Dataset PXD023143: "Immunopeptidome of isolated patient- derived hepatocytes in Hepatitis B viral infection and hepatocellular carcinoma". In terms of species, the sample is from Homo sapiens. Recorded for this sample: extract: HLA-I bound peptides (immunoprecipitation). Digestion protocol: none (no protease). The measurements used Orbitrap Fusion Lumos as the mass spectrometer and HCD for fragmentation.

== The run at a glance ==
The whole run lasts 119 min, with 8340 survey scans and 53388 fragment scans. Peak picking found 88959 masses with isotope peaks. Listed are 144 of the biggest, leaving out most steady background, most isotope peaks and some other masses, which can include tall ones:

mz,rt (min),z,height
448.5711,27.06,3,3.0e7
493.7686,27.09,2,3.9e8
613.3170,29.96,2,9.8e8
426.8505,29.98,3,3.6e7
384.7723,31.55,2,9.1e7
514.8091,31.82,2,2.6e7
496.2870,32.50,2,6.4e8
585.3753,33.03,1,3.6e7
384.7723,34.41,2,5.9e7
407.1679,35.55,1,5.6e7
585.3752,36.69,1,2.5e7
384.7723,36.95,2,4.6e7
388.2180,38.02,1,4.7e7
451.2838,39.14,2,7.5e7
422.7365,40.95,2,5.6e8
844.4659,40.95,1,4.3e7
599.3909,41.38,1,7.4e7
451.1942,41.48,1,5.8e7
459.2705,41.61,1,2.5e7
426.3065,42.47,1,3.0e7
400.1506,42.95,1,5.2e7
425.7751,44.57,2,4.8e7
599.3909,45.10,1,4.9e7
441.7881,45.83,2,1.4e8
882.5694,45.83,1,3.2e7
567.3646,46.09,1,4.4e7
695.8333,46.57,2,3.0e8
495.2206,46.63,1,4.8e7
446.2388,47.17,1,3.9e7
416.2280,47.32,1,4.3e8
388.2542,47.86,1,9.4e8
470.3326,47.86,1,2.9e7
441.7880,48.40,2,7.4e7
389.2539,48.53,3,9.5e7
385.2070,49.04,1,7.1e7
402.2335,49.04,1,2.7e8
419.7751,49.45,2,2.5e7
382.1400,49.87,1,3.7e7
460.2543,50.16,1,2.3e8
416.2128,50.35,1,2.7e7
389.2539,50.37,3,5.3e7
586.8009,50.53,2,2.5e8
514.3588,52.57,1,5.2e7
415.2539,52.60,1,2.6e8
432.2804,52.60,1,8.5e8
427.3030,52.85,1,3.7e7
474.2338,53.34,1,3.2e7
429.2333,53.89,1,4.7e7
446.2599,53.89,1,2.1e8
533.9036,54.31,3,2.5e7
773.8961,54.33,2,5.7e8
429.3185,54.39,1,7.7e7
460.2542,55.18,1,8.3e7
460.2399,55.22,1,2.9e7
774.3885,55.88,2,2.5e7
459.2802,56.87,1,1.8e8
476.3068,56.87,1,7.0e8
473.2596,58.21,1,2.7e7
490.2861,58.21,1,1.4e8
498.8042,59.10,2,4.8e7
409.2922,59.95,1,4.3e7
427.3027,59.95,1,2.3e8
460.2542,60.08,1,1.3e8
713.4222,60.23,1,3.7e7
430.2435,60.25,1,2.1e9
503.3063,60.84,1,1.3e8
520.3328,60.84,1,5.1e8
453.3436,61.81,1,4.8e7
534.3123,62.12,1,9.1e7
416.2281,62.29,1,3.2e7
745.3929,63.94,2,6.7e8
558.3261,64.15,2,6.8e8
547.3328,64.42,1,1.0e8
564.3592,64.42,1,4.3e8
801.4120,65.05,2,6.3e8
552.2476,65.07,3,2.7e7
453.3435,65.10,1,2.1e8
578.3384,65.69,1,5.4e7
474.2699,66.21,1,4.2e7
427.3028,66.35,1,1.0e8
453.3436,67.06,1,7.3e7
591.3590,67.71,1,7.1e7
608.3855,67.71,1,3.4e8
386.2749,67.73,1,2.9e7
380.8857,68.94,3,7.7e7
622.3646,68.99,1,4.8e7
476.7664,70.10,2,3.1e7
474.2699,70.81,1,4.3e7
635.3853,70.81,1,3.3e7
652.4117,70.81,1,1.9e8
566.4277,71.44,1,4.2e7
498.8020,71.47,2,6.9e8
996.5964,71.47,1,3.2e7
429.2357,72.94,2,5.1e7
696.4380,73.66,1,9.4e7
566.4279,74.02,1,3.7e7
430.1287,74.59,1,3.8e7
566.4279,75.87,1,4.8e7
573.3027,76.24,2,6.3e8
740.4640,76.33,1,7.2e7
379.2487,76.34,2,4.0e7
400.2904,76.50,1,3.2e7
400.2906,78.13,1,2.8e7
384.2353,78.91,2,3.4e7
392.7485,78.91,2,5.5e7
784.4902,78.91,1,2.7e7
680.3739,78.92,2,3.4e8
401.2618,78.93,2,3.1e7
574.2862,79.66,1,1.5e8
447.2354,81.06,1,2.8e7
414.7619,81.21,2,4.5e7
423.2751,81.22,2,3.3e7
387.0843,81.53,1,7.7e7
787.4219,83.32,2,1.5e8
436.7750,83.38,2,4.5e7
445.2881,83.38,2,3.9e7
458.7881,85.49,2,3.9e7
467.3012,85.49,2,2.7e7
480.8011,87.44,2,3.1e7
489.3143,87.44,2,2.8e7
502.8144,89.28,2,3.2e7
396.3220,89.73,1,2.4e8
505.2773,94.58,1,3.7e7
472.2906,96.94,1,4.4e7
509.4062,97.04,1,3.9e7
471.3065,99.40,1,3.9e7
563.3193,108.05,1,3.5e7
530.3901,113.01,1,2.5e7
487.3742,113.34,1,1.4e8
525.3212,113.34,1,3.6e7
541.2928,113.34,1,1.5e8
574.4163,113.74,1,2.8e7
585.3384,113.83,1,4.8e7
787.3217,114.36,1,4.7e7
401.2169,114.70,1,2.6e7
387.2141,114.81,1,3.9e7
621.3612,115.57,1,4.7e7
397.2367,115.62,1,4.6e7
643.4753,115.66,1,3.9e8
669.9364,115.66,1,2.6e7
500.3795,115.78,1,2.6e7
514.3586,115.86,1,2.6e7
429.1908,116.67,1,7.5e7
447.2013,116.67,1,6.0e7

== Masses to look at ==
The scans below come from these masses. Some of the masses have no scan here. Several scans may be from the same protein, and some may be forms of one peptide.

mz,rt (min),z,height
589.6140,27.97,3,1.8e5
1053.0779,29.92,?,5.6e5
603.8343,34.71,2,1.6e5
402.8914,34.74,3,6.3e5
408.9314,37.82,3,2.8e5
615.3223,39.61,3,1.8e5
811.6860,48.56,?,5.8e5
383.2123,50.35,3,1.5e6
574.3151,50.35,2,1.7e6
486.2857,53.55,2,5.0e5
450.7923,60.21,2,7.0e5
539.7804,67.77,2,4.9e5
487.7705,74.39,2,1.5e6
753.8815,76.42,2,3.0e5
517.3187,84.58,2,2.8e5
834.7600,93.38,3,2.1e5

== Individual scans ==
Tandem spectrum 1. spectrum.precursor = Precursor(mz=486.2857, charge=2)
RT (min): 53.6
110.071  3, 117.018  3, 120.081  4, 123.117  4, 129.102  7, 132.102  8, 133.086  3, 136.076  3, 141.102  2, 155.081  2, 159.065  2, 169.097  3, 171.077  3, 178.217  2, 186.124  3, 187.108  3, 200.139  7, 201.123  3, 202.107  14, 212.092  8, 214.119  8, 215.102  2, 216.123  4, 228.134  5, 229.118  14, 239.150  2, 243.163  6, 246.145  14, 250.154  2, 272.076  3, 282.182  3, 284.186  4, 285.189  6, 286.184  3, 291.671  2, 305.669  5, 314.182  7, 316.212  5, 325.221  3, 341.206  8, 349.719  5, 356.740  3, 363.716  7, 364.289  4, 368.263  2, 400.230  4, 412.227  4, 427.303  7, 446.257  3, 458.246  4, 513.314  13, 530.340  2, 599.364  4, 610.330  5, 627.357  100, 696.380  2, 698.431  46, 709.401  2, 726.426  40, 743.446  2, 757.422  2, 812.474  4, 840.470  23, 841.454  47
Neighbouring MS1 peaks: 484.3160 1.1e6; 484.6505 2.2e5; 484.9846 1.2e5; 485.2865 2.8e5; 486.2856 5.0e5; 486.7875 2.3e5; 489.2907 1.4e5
Likeliest peptide: VRGSLNVNL
Conf.: highly likely, 90%
Alternative assignments: none found
From: Dual specificity protein phosphatase 5 (DUSP5, Q16690)
Labelled peaks: 132.102 y1 | 186.124 internal NV-CO | 201.123 internal SL | 214.119 internal NV | 228.134 y2-H2O | 229.118 y2-NH3 | 239.150 b2-NH3 | 246.145 y2 | 305.669 b6-NH3^2+ | 314.182 b6^2+ | 363.716 b7^2+ | 400.230 b4 | 412.227 b8-NH3^2+ | 513.314 b5 | 599.364 a6 | 610.330 b6-NH3 | 627.357 b6 | 698.431 a7 | 709.401 b7-NH3 | 726.426 b7 | 812.474 a8 | 840.470 b8

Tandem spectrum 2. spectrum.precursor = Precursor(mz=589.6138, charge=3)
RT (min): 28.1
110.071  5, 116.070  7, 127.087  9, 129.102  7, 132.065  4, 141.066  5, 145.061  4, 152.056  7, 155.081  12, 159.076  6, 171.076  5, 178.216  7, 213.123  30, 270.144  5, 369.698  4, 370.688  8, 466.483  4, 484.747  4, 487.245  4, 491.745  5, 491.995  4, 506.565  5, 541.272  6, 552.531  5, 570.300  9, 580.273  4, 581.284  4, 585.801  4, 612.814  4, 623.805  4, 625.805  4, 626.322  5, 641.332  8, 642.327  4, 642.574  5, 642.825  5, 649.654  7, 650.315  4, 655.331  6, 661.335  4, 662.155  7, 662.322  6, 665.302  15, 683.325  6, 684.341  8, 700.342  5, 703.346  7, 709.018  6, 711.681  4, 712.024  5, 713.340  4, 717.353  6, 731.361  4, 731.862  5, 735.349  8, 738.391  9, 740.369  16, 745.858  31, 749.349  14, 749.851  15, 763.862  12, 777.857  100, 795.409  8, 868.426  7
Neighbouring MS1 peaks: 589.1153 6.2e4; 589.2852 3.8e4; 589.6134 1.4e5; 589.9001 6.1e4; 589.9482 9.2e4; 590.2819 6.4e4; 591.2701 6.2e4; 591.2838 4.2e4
Likeliest peptide: GAAGSAGAM[+15.9949]GPQGSPGARGPP
Conf.: more likely than not, 65%
Alternative assignments: none found
From: Pulmonary surfactant-associated protein D (SFTPD, P35247), if the peptide is right
Labelled peaks: 116.070 y1 | 213.123 y2 | 270.144 y3 | 369.698 y8^2+ | 738.391 y8 | 749.349 b18^2+ | 749.851 b18^2+ M+1 | 777.857 b19^2+ | 795.409 y9

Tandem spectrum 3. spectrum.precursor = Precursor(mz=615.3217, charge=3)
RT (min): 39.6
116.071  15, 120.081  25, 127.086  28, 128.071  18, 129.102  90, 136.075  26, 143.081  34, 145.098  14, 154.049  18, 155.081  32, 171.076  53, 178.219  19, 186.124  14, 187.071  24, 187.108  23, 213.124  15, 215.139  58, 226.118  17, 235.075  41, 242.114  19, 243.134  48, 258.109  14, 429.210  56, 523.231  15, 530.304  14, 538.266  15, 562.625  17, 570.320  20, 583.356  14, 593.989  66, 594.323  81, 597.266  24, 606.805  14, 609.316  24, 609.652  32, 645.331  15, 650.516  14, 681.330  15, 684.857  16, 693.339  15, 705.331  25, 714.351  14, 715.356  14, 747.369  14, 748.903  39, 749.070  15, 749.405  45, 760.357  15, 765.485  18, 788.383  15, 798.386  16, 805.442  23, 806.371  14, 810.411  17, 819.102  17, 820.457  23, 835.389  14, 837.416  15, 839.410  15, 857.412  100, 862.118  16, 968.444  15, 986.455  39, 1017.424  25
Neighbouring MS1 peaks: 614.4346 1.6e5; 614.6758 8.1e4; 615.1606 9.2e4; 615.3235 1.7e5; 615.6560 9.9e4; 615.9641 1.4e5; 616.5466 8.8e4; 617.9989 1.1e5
Likeliest peptide: SM[+15.9949]IKNDTSGEYKKTLL
Conf.: highly likely, 90%
Alternative assignments: none found
From: Annexin A6 (ANXA6, P08133)
Labelled peaks: 136.075 Imm-Y | 171.076 b2-CH4SO | 235.075 b2 | 570.320 y10^2+ | 593.989 p-CH4SO^3+ | 594.323 p-CH4SO^3+ M+1 | 609.316 p-H2O^3+ | 609.652 p-NH3^3+ | 684.857 y12^2+ | 705.331 b6 | 748.903 y13^2+ | 749.405 y13^2+ M+1 | 765.485 y6 | 805.442 y14^2+ | 806.371 b7

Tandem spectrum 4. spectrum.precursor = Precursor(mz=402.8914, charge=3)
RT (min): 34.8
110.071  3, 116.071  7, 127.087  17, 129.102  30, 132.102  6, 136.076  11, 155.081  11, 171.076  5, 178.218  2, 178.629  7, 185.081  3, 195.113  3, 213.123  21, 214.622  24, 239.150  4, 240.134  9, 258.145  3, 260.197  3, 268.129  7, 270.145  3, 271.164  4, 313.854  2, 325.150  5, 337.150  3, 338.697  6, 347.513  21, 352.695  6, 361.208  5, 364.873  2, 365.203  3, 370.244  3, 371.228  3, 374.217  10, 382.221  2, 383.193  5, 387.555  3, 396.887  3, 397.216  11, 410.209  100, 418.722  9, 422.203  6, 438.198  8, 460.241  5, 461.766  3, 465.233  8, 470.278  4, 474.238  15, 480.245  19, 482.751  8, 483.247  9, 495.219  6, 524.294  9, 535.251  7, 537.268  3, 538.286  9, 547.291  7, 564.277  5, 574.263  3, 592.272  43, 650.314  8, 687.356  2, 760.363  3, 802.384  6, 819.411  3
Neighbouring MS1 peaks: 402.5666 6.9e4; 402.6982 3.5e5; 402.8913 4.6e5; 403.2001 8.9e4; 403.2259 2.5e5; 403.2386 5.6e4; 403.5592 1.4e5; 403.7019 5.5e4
Likeliest peptide: RRDIYDQKL
Conf.: almost certain, 99%
Alternative assignments: none found
From: Calponin-3 (CNN3, Q15417)
Labelled peaks: 132.102 y1 | 136.076 Imm-Y | 214.622 b3^2+ | 260.197 y2 | 271.164 b4^2+ | 352.695 b5^2+ | 370.244 y3-H2O | 371.228 y3-NH3 | 396.887 p-H2O^3+ | 397.216 p-NH3^3+ | 410.209 b6^2+ | 465.233 b7-H2O^2+ | 474.238 b7^2+ | 524.294 b4-NH3 | 535.251 internal YDQK | 538.286 b8^2+ | 687.356 b5-NH3 | 802.384 b6-NH3 | 819.411 b6

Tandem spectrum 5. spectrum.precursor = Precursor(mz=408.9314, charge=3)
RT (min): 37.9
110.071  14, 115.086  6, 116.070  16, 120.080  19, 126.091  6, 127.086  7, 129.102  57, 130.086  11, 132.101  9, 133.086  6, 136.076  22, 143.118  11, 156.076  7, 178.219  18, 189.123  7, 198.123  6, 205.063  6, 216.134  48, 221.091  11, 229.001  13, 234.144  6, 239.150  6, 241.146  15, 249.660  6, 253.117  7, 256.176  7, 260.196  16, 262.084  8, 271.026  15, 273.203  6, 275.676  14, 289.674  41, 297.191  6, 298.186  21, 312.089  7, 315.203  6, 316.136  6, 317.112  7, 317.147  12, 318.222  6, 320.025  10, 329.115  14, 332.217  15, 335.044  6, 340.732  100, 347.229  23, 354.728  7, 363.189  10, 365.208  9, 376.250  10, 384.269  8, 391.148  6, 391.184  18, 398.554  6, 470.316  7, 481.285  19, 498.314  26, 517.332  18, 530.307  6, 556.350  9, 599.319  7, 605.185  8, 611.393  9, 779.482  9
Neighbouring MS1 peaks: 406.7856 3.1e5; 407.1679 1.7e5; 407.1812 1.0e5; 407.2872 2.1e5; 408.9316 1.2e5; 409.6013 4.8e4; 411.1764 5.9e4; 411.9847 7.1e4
Likeliest peptide: VRKNPLAVSKI
Conf.: almost certain, 99%
Alternative assignments: none found
From: 2-Hydroxyacid oxidase 1 (HAO1, Q9UJM8)
Labelled peaks: 120.080 b2-NH3^2+ | 132.101 y1 | 239.150 b2-NH3 | 241.146 b4-NH3^2+ | 249.660 b4^2+ | 256.176 b2 | 260.196 y2 | 289.674 b5-NH3^2+ | 297.191 internal VSK-H2O | 298.186 b5^2+ | 315.203 internal VSK | 347.229 y3 | 354.728 b6^2+ | 384.269 b3 | 470.316 a4 | 481.285 b4-NH3 | 498.314 b4 | 517.332 y5 | 779.482 b7

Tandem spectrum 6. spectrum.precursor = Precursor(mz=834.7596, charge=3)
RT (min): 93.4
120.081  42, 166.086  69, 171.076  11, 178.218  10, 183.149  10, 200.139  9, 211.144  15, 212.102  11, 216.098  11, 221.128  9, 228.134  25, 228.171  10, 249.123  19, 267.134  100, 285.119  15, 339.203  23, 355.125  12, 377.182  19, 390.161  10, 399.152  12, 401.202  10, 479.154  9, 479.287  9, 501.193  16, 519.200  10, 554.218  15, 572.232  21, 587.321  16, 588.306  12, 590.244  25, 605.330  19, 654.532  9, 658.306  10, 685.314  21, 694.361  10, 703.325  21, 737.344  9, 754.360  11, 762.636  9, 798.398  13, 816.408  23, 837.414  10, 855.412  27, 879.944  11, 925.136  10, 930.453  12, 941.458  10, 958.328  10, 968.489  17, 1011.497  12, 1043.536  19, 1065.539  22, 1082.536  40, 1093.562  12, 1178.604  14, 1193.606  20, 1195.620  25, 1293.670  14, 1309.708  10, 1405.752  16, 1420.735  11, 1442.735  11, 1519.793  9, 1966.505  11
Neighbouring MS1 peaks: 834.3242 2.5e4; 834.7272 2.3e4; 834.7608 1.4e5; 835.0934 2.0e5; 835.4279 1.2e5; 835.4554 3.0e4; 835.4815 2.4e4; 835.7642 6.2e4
Likeliest peptide: SSQSEALLNITNNGIHFAPLQTF
Conf.: highly likely, 90%
Alternative assignments: none found
From: Short/branched chain specific acyl-CoA dehydrogenase, mitochondrial (ACADSB, P45954)
Labelled peaks: 120.081 Imm-F | 166.086 y1 | 183.149 internal PL-CO | 200.139 internal LN-CO | 211.144 internal PL | 216.098 internal SQ | 228.134 internal LN | 249.123 y2-H2O | 267.134 y2 | 285.119 b3-H2O | 339.203 internal PLQ | 377.182 y3-H2O | 390.161 b4 | 401.202 internal SEAL | 501.193 b5-H2O | 519.200 b5 | 572.232 b6-H2O | 587.321 y5-H2O | 588.306 y5-NH3 | 590.244 b6 | 605.330 y5 | 685.314 b7-H2O | 703.325 b7 | 798.398 b8-H2O | 816.408 b8 | 930.453 b9 | 1043.536 b10

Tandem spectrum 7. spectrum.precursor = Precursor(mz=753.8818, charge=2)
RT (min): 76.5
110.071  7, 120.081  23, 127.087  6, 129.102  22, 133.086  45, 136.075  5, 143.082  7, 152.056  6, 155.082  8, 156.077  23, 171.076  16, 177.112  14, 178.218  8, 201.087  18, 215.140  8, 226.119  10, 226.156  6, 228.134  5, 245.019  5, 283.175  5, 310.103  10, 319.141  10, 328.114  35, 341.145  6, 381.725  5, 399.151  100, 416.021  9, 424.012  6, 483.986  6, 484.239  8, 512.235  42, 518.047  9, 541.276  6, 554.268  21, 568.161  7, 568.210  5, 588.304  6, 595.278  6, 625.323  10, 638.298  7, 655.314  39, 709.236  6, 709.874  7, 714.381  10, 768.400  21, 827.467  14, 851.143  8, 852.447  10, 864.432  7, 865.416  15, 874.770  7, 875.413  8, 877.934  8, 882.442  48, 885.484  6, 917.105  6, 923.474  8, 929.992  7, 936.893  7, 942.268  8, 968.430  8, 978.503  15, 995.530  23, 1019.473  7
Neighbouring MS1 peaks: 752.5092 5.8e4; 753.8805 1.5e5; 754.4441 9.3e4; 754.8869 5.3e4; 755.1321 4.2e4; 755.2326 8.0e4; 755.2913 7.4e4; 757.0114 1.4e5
Likeliest peptide: [-17.0265]-QSEALLNITNNGIH
Conf.: almost certain, 99%
Alternative assignments: none found
From: Short/branched chain specific acyl-CoA dehydrogenase, mitochondrial (ACADSB, P45954)
Labelled peaks: 110.071 Imm-H | 156.077 y1 | 171.076 a2 | 201.087 internal EA | 215.140 internal IT | 228.134 internal LN | 310.103 b3-H2O | 328.114 b3 | 399.151 b4 | 484.239 a5 | 512.235 b5 | 554.268 y5 | 625.323 b6 | 655.314 y6 | 768.400 y7 | 852.447 b8 | 864.432 y8-H2O | 865.416 y8-NH3 | 882.442 y8 | 978.503 y9-NH3 | 995.530 y9

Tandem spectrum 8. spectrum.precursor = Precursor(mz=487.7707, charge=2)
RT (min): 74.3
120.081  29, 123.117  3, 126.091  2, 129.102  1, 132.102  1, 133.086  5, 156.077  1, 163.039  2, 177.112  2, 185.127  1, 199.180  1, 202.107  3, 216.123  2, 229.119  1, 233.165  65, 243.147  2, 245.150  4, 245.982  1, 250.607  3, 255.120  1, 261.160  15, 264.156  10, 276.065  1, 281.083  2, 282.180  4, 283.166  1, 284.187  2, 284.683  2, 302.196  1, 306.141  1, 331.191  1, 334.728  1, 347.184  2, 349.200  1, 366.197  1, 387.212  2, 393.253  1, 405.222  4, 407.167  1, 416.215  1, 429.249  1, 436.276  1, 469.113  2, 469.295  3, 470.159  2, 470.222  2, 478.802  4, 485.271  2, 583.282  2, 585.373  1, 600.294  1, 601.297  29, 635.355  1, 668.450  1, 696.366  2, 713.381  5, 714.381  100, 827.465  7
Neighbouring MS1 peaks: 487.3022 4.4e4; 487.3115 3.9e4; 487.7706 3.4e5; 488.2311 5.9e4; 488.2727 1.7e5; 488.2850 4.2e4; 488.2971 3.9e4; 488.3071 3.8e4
Likeliest peptide: FLINEPNK
Conf.: about even, 60%
Alternative assignments: none found
From: Beta-1,3-galactosyltransferase 1 (B3GALT1, Q9Y5Z6), if the peptide is right
Labelled peaks: 120.081 Imm-F | 129.102 y1-H2O | 233.165 a2 | 243.147 b2-H2O | 261.160 b2 | 405.222 y7-H2O^2+ | 470.222 y4-NH3 | 583.282 y5-H2O | 600.294 b5-NH3 | 601.297 y5 | 696.366 b6-H2O | 714.381 b6 | 827.465 y7

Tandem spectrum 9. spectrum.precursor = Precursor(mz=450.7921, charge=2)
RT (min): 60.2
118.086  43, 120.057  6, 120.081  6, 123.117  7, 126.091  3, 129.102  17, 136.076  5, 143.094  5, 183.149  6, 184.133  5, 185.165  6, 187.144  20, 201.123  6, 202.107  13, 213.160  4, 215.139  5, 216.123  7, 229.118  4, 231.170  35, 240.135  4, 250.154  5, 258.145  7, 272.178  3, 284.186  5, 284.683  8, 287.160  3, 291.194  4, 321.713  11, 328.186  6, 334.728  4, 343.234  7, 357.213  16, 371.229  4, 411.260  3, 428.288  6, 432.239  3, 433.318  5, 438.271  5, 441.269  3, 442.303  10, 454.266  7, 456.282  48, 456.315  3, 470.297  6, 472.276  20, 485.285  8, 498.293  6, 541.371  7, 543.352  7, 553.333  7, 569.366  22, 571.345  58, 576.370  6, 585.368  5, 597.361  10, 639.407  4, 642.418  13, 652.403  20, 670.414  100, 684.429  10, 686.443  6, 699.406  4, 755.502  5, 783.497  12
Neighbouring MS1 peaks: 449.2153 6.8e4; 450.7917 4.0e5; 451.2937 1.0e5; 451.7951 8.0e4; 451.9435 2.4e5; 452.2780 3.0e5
Likeliest peptide: TLKEVVIV
Conf.: highly likely, 90%
Alternative assignments: none found
Labelled peaks: 118.086 y1 | 187.144 a2 | 201.123 internal EV-CO | 213.160 y2-H2O | 215.139 b2 | 229.118 internal EV | 231.170 y2 | 240.135 internal KE-H2O | 258.145 internal KE | 328.186 internal EVV | 343.234 b3 | 357.213 internal KEV | 371.229 internal LKE | 441.269 internal EVVI | 454.266 b4-H2O | 456.282 internal KEVV | 470.297 internal LKEV | 472.276 b4 | 543.352 a5 | 553.333 b5-H2O | 571.345 b5 | 642.418 a6 | 652.403 b6-H2O | 670.414 b6 | 686.443 y6 | 755.502 a7 | 783.497 b7

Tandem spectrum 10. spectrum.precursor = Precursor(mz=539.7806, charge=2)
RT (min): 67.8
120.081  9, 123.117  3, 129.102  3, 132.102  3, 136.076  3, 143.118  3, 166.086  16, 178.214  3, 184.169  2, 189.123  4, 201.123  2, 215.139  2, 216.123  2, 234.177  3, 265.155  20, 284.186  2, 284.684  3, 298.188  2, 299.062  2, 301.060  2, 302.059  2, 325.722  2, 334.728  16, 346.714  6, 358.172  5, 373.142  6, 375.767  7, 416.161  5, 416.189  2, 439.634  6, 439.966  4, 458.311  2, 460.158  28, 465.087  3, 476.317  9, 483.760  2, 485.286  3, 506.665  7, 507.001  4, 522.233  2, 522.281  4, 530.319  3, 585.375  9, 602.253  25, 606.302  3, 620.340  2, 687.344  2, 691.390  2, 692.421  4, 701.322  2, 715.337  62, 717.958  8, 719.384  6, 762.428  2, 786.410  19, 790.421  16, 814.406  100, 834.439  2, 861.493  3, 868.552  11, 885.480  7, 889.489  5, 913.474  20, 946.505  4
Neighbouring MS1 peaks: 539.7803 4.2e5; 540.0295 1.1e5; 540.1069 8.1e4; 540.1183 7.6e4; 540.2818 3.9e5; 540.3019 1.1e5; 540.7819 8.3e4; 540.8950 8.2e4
Likeliest peptide: GRSDADLVVF
Conf.: almost certain, 99%
Alternative assignments: none found
From: 2'-5'-oligoadenylate synthase 1 (OAS1, P00973) (or a close relative)
Labelled peaks: 120.081 Imm-F | 166.086 y1 | 265.155 y2 | 358.172 b7^2+ | 416.189 b4 | 602.253 b6 | 687.344 a7 | 715.337 b7 | 786.410 a8 | 814.406 b8 | 885.480 a9 | 913.474 b9

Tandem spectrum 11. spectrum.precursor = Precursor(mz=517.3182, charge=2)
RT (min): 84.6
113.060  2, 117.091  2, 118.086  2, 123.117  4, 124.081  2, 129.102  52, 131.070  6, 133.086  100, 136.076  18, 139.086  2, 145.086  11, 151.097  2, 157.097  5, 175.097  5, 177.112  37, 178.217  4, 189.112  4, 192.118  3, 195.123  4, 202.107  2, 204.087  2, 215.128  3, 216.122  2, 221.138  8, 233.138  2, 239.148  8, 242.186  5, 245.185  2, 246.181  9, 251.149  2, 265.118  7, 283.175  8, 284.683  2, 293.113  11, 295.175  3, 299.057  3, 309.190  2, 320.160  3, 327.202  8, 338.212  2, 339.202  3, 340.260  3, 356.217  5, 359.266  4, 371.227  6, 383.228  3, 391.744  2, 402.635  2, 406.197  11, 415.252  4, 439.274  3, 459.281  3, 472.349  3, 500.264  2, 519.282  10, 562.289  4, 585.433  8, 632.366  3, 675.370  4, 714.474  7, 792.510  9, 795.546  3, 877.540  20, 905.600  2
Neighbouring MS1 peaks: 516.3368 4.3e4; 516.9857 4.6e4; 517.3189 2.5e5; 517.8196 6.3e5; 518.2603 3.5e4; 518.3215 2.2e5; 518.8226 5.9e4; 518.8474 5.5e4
Likeliest peptide: GVYELLLKV
Conf.: almost certain, 99%
Alternative assignments: none found
From: Inter-alpha-trypsin inhibitor heavy chain H4 (ITIH4, Q14624)
Labelled peaks: 118.086 y1 | 129.102 a2 | 136.076 Imm-Y | 139.086 b2-H2O | 157.097 b2 | 246.181 y2 | 320.160 b3 | 340.260 internal LLL | 356.217 internal ELL | 359.266 y3 | 406.197 internal YEL | 439.274 y7^2+ | 472.349 y4 | 519.282 internal YELL | 562.289 b5 | 585.433 y5 | 675.370 b6 | 714.474 y6 | 877.540 y7

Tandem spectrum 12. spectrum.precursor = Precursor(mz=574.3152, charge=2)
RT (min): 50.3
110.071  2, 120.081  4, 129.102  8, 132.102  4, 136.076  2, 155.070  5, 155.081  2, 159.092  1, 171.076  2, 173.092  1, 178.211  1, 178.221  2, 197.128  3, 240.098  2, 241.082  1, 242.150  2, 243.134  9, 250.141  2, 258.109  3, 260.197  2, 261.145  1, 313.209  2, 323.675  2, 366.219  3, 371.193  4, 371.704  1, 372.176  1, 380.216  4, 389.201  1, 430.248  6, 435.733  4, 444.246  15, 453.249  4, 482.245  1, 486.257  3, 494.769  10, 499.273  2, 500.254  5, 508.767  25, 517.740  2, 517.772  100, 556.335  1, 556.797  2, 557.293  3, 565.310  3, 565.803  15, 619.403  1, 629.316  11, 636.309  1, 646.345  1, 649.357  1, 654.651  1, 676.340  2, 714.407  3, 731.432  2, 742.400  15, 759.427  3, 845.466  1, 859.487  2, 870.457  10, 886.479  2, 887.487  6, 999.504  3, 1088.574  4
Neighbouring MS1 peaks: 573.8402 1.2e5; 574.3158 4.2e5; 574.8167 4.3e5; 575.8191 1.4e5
Likeliest peptide: RRGEFIQEI
Conf.: almost certain, 99%
Alternative assignments: none found
From: 2'-5'-oligoadenylate synthase 1 (OAS1, P00973)
Labelled peaks: 120.081 Imm-F | 132.102 y1 | 240.098 internal QE-H2O | 242.150 internal IQ | 243.134 y2-H2O | 250.141 b4^2+ | 258.109 internal QE | 261.145 y2 | 313.209 b2 | 323.675 b5^2+ | 371.193 y3-H2O | 371.704 b6-NH3^2+ | 372.176 y3-NH3 | 380.216 b6^2+ | 389.201 y3 | 435.733 b7-NH3^2+ | 444.246 b7^2+ | 482.245 b4-NH3 | 499.273 b4 | 500.254 b8-NH3^2+ | 508.767 b8^2+ | 565.310 p-H2O^2+ | 565.803 p-NH3^2+ | 629.316 b5-NH3 | 646.345 b5 | 649.357 y5 | 731.432 a6 | 742.400 b6-NH3 | 759.427 b6 | 859.487 a7 | 870.457 b7-NH3 | 887.487 b7 | 999.504 b8-NH3

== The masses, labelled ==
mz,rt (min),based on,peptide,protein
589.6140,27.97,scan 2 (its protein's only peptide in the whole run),GAAGSAGAM[+15.9949]GPQGSPGARGPP (uncertain),"SFTPD, if the peptide is right (rests on one peptide)"
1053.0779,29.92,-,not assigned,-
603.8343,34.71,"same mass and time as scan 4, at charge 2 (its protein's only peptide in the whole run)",RRDIYDQKL,CNN3 (rests on one peptide)
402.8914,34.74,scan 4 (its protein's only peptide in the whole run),RRDIYDQKL,CNN3 (rests on one peptide)
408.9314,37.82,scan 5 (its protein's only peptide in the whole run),VRKNPLAVSKI,HAO1 (rests on one peptide)
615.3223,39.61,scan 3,SM[+15.9949]IKNDTSGEYKKTLL,ANXA6
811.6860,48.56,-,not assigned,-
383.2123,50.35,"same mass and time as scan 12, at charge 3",RRGEFIQEI,OAS1
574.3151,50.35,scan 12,RRGEFIQEI,OAS1
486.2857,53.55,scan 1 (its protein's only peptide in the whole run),VRGSLNVNL,DUSP5 (rests on one peptide)
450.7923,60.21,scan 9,TLKEVVIV,-
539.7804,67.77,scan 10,GRSDADLVVF,OAS1 (or a close relative)
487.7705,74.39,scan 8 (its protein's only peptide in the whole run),FLINEPNK (uncertain),"B3GALT1, if the peptide is right (rests on one peptide)"
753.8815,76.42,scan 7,[-17.0265]-QSEALLNITNNGIH,ACADSB
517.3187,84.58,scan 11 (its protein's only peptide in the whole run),GVYELLLKV,ITIH4 (rests on one peptide)
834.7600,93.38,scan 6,SSQSEALLNITNNGIHFAPLQTF,ACADSB

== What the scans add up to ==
- Scans 6 and 7: 2 peptides of Short/branched chain specific acyl-CoA dehydrogenase, mitochondrial (ACADSB, P45954). These scans cover residues 35-57 of its 432 residues.
- Scans 10 and 12: 2 peptides of 2'-5'-oligoadenylate synthase 1 (OAS1, P00973). These scans cover residues 72-81 and 94-102 of its 400 residues. 1 of the peptides could also come from a close relative.